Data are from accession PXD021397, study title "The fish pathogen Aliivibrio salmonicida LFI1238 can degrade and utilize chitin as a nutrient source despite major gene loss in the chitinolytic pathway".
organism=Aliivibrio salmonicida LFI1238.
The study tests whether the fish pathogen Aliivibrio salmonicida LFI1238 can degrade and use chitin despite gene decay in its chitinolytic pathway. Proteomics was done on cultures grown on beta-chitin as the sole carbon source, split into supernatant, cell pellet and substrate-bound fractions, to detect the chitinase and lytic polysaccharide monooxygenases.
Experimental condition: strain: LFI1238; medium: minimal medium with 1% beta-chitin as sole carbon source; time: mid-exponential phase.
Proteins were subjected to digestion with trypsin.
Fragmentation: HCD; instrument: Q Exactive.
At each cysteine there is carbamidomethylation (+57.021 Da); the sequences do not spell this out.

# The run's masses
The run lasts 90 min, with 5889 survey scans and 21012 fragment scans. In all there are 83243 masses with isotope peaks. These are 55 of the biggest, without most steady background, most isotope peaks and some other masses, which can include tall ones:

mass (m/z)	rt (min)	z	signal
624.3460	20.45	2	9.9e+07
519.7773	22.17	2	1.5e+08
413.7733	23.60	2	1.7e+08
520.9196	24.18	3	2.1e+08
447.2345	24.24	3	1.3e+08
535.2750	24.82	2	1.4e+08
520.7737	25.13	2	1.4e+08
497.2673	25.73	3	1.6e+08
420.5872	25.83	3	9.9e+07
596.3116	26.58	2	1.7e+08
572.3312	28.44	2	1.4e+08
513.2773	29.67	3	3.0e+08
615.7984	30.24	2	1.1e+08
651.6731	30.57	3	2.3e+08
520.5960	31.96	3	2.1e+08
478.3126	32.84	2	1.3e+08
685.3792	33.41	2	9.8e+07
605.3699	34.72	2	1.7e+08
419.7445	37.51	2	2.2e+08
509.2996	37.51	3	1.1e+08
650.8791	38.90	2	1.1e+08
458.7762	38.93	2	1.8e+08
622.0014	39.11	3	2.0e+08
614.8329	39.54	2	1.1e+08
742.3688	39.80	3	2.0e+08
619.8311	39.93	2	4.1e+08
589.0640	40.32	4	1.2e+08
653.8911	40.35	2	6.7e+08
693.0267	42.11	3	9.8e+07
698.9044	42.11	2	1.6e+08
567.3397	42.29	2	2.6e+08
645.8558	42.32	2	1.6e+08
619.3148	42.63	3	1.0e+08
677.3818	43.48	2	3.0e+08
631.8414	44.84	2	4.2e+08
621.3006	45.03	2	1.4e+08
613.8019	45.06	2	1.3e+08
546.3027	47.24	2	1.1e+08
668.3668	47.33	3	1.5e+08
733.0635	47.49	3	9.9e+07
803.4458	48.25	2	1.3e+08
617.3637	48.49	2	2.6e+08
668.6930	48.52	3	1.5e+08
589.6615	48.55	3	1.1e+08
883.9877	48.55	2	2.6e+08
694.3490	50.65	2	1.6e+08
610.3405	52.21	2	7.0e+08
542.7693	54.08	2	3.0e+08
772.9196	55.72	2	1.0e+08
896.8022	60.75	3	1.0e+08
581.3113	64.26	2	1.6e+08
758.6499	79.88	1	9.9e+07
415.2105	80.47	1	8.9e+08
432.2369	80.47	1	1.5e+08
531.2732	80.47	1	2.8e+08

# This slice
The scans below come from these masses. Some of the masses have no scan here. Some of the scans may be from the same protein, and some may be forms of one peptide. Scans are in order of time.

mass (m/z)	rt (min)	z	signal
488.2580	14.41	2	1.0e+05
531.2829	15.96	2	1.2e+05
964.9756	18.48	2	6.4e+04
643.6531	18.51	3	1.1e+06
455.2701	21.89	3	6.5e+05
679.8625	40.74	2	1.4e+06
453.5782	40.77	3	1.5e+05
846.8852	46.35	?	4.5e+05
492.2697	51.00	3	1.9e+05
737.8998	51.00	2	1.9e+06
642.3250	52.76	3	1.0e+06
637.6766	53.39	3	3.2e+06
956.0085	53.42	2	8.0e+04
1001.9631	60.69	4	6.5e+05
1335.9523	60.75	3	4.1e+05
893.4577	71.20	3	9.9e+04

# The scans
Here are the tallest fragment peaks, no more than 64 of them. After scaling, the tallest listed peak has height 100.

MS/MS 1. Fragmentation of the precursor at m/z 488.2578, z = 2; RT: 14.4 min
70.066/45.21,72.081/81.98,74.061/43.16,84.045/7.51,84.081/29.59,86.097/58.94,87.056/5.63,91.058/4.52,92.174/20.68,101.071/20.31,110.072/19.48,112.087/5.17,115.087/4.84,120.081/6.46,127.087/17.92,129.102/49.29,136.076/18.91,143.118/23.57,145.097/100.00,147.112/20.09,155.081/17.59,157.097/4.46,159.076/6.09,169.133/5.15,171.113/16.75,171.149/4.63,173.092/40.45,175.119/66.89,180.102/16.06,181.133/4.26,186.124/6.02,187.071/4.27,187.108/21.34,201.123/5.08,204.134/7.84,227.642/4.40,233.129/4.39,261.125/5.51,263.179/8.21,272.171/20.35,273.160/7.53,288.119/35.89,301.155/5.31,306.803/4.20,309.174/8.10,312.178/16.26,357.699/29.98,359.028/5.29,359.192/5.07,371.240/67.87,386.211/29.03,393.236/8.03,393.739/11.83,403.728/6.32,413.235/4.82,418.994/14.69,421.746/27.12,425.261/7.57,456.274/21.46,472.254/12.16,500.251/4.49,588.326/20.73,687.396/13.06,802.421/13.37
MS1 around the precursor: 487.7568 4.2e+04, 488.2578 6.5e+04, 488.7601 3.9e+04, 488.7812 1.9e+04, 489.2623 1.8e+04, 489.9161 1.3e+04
Sequence: TADVYLHR picked at isotope +1 (prob. 99%)
Annotation:
immonium V: 72.081
a1: 74.061
immonium L/I: 86.097
immonium H: 110.072
immonium R-NH3: 112.087
immonium Y: 136.076
a2: 145.097
b2-H2O: 155.081
int. AD-CO: 159.076
b2: 173.092
y1: 175.119
int. AD: 187.071
b3: 288.119
y2: 312.178
y3: 425.261
y4: 588.326
y5: 687.396
y6: 802.421

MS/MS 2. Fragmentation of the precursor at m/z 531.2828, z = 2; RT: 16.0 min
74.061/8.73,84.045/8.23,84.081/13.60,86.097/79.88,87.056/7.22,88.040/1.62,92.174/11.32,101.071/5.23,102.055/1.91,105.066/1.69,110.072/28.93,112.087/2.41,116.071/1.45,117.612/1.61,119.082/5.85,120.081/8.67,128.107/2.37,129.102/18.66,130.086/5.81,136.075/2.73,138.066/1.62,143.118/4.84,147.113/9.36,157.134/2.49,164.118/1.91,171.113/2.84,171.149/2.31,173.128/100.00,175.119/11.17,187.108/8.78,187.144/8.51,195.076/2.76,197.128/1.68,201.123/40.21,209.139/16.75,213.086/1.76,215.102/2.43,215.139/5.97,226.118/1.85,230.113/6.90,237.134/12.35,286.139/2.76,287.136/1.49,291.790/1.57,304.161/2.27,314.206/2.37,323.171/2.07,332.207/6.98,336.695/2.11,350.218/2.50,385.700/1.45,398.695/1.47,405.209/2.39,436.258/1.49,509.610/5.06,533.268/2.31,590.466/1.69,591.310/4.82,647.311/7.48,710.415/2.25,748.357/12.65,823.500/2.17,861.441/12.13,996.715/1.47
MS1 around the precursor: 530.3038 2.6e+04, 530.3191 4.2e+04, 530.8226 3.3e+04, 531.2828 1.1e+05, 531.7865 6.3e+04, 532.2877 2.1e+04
Sequence: SILTNQTER (prob. 99%)
Annotation:
immonium T: 74.061
immonium E-H2O: 84.045
immonium L/I: 86.097
immonium N: 87.056
immonium Q: 101.071
immonium E: 102.055
immonium R-NH3: 112.087
a2: 173.128
y1: 175.119
int. LT-CO: 187.144
int. LT-H2O: 197.128
b2: 201.123
int. LT: 215.139
int. QT: 230.113
y2-NH3: 287.136
y2: 304.161
b3: 314.206
y3: 405.209
y4: 533.268
y5: 647.311
y6: 748.357
y7: 861.441

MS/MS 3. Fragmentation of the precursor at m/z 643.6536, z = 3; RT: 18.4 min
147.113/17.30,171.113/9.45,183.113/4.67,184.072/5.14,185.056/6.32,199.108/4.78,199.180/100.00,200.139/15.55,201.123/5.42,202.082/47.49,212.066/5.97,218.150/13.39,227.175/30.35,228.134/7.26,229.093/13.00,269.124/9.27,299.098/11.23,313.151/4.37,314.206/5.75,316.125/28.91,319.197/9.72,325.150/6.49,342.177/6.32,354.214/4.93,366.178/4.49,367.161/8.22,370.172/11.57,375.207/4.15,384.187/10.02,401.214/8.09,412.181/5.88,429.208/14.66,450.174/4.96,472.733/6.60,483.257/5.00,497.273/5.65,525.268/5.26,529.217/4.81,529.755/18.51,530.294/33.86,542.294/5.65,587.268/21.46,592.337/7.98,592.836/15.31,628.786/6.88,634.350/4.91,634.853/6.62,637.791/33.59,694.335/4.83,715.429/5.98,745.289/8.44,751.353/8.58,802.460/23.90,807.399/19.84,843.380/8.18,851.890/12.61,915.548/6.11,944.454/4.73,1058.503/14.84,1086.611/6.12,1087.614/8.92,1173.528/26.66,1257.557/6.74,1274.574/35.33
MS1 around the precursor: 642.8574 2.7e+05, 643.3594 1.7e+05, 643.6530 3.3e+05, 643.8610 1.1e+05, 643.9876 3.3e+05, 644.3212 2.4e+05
Sequence: GNAVSLIEAHDQKMMER (prob. 85%)
Annotation:
b4-NH3: 325.150
b4: 342.177
a5: 401.214
b5-NH3: 412.181
b5: 429.208
b6-NH3: 525.268
b6: 542.294
y10-H2O 2+: 628.786
y10 2+: 637.791
y5: 694.335
y10-NH3: 1257.557
y10: 1274.574
Probable co-eluting peptide: TPGNISAIRPMK/2 at m/z 642.86, with y1 147.113, b2 199.108, b4 370.172, y3 375.207, b5 483.257, y6 715.429, y7 802.460, y8 915.548, y10 1086.611

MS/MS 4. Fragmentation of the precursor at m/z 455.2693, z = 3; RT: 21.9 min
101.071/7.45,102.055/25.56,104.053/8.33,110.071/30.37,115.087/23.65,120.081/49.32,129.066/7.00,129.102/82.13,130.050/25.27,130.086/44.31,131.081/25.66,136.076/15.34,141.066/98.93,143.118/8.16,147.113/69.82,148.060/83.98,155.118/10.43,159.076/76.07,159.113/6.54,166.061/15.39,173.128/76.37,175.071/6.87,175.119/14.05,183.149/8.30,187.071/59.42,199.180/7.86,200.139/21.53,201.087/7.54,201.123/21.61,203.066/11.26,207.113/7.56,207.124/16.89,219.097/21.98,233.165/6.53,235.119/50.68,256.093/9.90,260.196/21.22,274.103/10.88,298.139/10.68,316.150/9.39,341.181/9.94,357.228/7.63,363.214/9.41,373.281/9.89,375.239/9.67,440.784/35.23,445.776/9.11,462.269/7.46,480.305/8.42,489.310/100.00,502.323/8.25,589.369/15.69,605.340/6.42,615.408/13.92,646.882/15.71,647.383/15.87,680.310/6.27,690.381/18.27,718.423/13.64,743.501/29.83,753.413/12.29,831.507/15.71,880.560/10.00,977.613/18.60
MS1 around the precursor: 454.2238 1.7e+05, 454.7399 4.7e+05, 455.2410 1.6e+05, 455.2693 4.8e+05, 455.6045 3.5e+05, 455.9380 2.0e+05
Sequence: ADSLPHKIELLK (prob. 99%)
Annotation:
immonium E: 102.055
immonium H: 110.071
y1-H2O: 129.102
y1-NH3: 130.086
y1: 147.113
a2: 159.076
b2: 187.071
b3-H2O: 256.093
y2: 260.196
b3: 274.103
int. DSL-H2O: 298.139
int. DSL: 316.150
int. PHK: 363.214
y3: 373.281
y7 2+: 440.784
y8-H2O 2+: 480.305
y8 2+: 489.310
y4: 502.323
y10 2+: 589.369
int. PHKIE: 605.340
y5: 615.408
y11 2+: 646.882
y11 2+ 13C: 647.383
int. PHKIEL: 718.423
y6: 743.501
y7: 880.560
y8: 977.613

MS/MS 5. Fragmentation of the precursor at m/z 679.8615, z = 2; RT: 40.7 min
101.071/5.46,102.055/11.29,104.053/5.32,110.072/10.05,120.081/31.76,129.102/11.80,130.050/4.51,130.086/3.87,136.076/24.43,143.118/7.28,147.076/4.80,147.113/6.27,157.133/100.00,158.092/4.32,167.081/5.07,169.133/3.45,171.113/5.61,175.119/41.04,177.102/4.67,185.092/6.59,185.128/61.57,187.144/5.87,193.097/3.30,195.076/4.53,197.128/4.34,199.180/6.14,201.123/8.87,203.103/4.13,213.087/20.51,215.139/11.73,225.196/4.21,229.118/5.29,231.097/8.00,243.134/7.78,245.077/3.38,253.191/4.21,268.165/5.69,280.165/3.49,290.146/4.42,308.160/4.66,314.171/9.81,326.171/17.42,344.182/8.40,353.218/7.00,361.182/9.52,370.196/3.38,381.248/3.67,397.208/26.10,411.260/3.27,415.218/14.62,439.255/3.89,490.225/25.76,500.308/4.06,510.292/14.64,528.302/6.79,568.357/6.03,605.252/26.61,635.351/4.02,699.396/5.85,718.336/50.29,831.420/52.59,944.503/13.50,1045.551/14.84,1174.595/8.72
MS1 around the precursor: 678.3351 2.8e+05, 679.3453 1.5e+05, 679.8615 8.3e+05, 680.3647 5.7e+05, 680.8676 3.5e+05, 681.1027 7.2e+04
Sequence: AIETLILDEADR (prob. 99%)
Annotation:
immonium E: 102.055
a2: 157.133
y1-NH3: 158.092
y1: 175.119
b2: 185.128
int. TL-CO: 187.144
int. TL-H2O: 197.128
int. LD-CO: 201.123
int. ET-CO: 203.103
int. ET-H2O: 213.087
int. TL: 215.139
int. LD: 229.118
int. ET: 231.097
int. IE: 243.134
int. DE: 245.077
y2: 290.146
b3: 314.171
int. IET-H2O: 326.171
int. IET: 344.182
y3: 361.182
b4-H2O: 397.208
b4: 415.218
y4: 490.225
a5: 500.308
b5-H2O: 510.292
b5: 528.302
y5: 605.252
y6: 718.336
y7: 831.420
y8: 944.503
y9: 1045.551
y10: 1174.595

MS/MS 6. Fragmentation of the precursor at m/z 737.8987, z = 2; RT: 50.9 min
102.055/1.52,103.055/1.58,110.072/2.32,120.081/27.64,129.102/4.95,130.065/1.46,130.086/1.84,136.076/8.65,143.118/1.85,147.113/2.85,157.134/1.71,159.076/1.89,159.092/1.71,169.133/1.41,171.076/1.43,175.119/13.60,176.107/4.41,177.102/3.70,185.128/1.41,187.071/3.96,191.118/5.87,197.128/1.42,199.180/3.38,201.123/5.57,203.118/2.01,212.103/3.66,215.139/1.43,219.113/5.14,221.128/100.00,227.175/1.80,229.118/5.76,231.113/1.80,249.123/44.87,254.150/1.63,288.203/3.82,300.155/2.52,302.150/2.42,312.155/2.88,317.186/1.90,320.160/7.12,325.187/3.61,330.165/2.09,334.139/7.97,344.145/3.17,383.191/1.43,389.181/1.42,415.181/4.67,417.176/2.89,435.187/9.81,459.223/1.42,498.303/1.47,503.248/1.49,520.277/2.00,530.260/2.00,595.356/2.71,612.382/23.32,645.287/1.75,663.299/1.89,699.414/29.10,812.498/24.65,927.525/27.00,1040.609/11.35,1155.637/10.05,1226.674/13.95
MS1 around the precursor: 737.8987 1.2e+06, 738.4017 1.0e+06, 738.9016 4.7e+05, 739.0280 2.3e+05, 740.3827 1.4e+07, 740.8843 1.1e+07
Sequence: TFADLDLSPNLLR (prob. 99%)
Annotation:
immonium F: 120.081
int. AD-CO: 159.076
y1: 175.119
int. AD: 187.071
int. FA-CO: 191.118
int. LL-CO: 199.180
int. LS: 201.123
int. PN: 212.103
int. FA: 219.113
a2: 221.128
int. LL: 227.175
int. DL: 229.118
b2-H2O: 231.113
b2: 249.123
y2: 288.203
int. ADL: 300.155
b3-H2O: 302.150
b3: 320.160
int. PNL: 325.187
int. FAD: 334.139
int. DLD: 344.145
int. ADLD: 415.181
b4-H2O: 417.176
b4: 435.187
y4-NH3: 498.303
b5-H2O: 530.260
y5-NH3: 595.356
y5: 612.382
b6-H2O: 645.287
b6: 663.299
y6: 699.414
y7: 812.498
y8: 927.525
y9: 1040.609
y10: 1155.637
y11: 1226.674

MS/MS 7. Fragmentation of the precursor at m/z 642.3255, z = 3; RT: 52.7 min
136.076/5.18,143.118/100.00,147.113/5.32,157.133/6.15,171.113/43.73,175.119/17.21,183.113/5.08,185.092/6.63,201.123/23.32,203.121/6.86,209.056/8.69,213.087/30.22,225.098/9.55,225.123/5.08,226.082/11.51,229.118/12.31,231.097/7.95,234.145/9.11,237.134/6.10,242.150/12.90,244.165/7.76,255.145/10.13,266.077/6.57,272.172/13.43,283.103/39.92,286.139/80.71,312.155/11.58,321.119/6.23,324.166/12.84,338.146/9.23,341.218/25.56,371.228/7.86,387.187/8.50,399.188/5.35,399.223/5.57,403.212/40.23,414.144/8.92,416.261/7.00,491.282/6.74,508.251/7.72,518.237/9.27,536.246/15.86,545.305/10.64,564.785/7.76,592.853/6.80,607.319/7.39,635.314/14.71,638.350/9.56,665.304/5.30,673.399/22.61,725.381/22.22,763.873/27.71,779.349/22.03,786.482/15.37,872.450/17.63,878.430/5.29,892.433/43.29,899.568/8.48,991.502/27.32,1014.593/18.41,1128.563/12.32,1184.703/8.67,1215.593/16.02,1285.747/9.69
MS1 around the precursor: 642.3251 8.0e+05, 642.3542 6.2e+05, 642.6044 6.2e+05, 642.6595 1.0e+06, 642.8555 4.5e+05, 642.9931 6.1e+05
Sequence: GIDLPDVSHVINFDMPR (prob. 99%)
Annotation:
a2: 143.118
b2: 171.113
y1: 175.119
int. PD-CO: 185.092
int. ID-CO: 201.123
int. PD: 213.087
int. SH: 225.098
int. ID: 229.118
int. HV: 237.134
y2-NH3: 255.145
y2: 272.172
b3: 286.139
int. PDV: 312.155
int. VSH: 324.166
a4: 371.228
int. PDVS: 399.188
b4: 399.223
y3: 403.212
y4: 518.237
int. PDVSH: 536.246
y9 2+: 564.785
int. PDVSHV: 635.314
y5: 665.304
y13 2+: 763.873
y6: 779.349
y7: 892.433
y8: 991.502
y9: 1128.563
y10: 1215.593

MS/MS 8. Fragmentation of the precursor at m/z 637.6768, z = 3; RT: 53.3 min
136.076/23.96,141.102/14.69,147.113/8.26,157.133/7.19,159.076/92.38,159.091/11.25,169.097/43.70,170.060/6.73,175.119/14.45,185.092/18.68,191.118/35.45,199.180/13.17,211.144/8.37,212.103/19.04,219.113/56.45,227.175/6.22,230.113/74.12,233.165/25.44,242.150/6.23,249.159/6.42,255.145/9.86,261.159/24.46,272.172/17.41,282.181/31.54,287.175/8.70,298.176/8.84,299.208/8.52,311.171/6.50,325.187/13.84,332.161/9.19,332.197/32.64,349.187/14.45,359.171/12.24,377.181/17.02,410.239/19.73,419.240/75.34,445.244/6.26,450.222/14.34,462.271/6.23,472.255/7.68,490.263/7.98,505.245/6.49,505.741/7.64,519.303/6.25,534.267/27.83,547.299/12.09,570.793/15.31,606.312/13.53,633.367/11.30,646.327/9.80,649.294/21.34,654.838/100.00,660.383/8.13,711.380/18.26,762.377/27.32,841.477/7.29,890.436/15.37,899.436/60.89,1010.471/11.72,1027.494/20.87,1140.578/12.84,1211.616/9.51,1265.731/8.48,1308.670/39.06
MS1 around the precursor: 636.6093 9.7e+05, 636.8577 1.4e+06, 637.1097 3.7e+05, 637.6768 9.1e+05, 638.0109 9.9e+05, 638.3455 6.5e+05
Sequence: SAAFLLPALQHLDDFPR (prob. 99%)
Annotation:
int. PA-CO: 141.102
b2: 159.076
int. PA: 169.097
y1: 175.119
int. AF-CO: 191.118
int. LL-CO: 199.180
int. LP: 211.144
b3-H2O: 212.103
int. AF: 219.113
int. LL: 227.175
b3: 230.113
int. FL-CO: 233.165
int. LQ: 242.150
y2-NH3: 255.145
int. FL: 261.159
y2: 272.172
int. LPA: 282.181
int. AFL: 332.197
a4: 349.187
b4-H2O: 359.171
b4: 377.181
int. PALQ: 410.239
y3: 419.240
y7 2+: 450.222
a5: 462.271
b5-H2O: 472.255
b5: 490.263
y8-H2O 2+: 505.245
y8-NH3 2+: 505.741
y4: 534.267
int. PALQH: 547.299
y9 2+: 570.793
y10 2+: 606.312
y11-NH3 2+: 646.327
y5: 649.294
y11 2+: 654.838
int. PALQHL: 660.383
y12 2+: 711.380
y6: 762.377
y7: 899.436
y8-NH3: 1010.471
y8: 1027.494
y9: 1140.578
y10: 1211.616
y11: 1308.670

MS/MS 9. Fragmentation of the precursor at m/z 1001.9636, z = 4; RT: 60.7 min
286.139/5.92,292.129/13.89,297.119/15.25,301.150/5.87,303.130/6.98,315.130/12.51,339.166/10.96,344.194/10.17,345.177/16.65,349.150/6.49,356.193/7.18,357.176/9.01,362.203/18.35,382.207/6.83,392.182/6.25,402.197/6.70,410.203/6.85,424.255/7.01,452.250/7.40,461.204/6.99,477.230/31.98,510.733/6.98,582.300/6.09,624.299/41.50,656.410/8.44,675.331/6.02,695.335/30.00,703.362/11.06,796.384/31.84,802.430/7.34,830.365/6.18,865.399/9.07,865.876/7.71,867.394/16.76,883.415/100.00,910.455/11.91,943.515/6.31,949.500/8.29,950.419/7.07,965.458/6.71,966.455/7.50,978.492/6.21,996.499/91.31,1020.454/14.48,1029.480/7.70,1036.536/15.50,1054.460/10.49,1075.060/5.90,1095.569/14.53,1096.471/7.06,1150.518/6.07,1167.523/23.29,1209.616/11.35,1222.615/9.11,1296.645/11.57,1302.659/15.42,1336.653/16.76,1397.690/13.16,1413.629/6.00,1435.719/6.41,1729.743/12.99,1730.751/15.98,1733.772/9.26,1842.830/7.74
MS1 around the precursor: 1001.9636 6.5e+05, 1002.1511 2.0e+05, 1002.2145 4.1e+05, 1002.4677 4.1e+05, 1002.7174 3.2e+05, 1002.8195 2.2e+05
Sequence: IDYSYQFHPNFSTEIGYAGIDGMTSNVISTAFDQSK picked at isotope +1 (prob. 85%); IDYSYQFHPN(deam)FSTEIGYAGIDGMTSNVISTAFDQSK (prob. 5%)
A deamidated peptide is hard to tell from a heavier isotope of the unmodified one.
Annotation for the first candidate:
int. GID: 286.139
int. YQ: 292.129
int. SNV: 301.150
int. TSN: 303.130
y6-H2O 2+: 339.166
y3-H2O: 344.194
y3-NH3: 345.177
int. NFS: 349.150
int. AGID: 357.176
y3: 362.203
b3: 392.182
int. TSNV: 402.197
b4-H2O: 461.204
y4: 477.230
y5: 624.299
y6: 695.335
y7: 796.384
y8-H2O: 865.399
y8: 883.415
y9-H2O: 978.492
y9: 996.499
b8: 1054.460
y10: 1095.569
y11: 1209.616
y12: 1296.645
y13: 1397.690
b14: 1729.743
b14 13C: 1730.751
b15: 1842.830

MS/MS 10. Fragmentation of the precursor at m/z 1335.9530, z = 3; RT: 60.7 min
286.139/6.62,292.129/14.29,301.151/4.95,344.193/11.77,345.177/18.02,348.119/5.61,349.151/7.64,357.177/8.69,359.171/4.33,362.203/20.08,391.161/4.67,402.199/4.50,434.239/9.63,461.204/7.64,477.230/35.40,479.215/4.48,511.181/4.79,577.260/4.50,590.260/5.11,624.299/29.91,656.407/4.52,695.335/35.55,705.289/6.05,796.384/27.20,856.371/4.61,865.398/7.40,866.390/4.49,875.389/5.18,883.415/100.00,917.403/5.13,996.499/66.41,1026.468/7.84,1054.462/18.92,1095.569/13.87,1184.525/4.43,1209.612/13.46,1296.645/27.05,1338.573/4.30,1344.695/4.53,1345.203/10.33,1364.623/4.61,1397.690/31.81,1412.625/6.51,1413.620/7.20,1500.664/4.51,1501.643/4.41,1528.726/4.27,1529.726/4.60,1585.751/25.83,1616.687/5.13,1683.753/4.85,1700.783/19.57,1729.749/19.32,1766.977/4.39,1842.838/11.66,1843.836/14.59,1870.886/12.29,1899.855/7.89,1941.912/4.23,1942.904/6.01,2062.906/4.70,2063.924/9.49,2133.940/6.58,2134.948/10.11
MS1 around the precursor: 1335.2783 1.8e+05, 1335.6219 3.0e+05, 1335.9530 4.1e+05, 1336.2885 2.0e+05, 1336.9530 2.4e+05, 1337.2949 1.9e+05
Sequence: IDYSYQFHPNFSTEIGYAGIDGMTSNVISTAFDQSK picked at isotope +2 (prob. 99%)
Annotation:
int. GID: 286.139
int. YQ: 292.129
int. SNV: 301.151
y3-H2O: 344.193
y3-NH3: 345.177
int. NFS: 349.151
int. AGID: 357.177
int. PNF: 359.171
y3: 362.203
int. FDQ: 391.161
int. TSNV: 402.199
b4-H2O: 461.204
y4: 477.230
b4: 479.215
y5: 624.299
y6: 695.335
y7: 796.384
b14-H2O 2+: 856.371
y8-H2O: 865.398
y8-NH3: 866.390
y8: 883.415
b7: 917.403
y9: 996.499
a8: 1026.468
b8: 1054.462
y10: 1095.569
y11: 1209.612
y12: 1296.645
y13: 1397.690
b11: 1412.625
b11 13C: 1413.620
y14: 1528.726
y14 13C: 1529.726
y15: 1585.751
y16-NH3: 1683.753
y16: 1700.783
b14: 1729.749
b15: 1842.838
b15 13C: 1843.836
y18: 1870.886
b16: 1899.855
y19: 1941.912
y19 13C: 1942.904
b17: 2062.906
b17 13C: 2063.924
b18: 2133.940
b18 13C: 2134.948

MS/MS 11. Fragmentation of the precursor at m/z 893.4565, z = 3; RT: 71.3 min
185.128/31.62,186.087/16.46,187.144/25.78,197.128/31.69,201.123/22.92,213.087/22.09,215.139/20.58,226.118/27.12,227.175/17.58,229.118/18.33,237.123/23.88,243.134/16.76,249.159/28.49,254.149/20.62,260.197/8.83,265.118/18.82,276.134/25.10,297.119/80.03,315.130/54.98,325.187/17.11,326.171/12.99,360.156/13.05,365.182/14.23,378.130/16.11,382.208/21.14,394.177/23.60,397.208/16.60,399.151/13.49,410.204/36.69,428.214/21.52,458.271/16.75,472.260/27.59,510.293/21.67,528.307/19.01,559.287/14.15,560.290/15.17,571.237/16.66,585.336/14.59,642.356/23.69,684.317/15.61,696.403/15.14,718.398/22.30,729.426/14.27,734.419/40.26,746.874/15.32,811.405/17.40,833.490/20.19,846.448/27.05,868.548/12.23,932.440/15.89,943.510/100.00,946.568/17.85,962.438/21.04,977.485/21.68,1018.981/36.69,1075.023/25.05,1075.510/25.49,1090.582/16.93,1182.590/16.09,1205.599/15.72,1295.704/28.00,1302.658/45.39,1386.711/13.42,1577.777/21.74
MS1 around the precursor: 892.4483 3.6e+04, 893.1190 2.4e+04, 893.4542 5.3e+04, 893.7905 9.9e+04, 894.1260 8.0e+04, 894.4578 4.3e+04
Sequence: AIETLILDEADRMLDMGFGPVVDR picked at isotope +2 (prob. 90%)
Annotation:
b2: 185.128
b4-H2O: 397.208
b5-H2O: 510.293
b5: 528.307
y5: 585.336
y6: 642.356
y13 2+: 746.874
y8: 846.448
y9: 977.485
y19 2+: 1075.023
y11: 1205.599

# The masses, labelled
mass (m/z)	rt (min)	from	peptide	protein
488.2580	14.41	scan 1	TADVYLHR picked at isotope +1	srmB
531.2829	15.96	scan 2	SILTNQTER	srmB
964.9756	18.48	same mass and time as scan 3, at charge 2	GNAVSLIEAHDQKMMER	srmB
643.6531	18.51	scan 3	GNAVSLIEAHDQKMMER	srmB
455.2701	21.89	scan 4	ADSLPHKIELLK	srmB
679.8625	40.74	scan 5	AIETLILDEADR	srmB
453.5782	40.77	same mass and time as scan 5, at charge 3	AIETLILDEADR	srmB
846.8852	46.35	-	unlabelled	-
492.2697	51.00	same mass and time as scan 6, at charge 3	TFADLDLSPNLLR	srmB
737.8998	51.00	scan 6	TFADLDLSPNLLR	srmB
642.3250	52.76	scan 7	GIDLPDVSHVINFDMPR	srmB
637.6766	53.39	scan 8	SAAFLLPALQHLDDFPR	srmB
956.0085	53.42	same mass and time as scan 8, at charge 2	SAAFLLPALQHLDDFPR	srmB
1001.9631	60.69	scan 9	IDYSYQFHPNFSTEIGYAGIDGMTSNVISTAFDQSK picked at isotope +1	Outer membrane protein (B6EHE3)
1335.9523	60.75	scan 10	IDYSYQFHPNFSTEIGYAGIDGMTSNVISTAFDQSK picked at isotope +2	Outer membrane protein (B6EHE3)
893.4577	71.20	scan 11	AIETLILDEADRMLDMGFGPVVDR picked at isotope +2	srmB

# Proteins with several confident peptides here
- Scans 1, 2, 3, 4, 5, 6, 7, 8 and 11: 9 peptides of ATP-dependent RNA helicase SrmB (srmB, B6EMW4). These scans cover residues 4-16, 54-70, 149-172, 228-248, 309-333 and 344-360 of its 416 residues.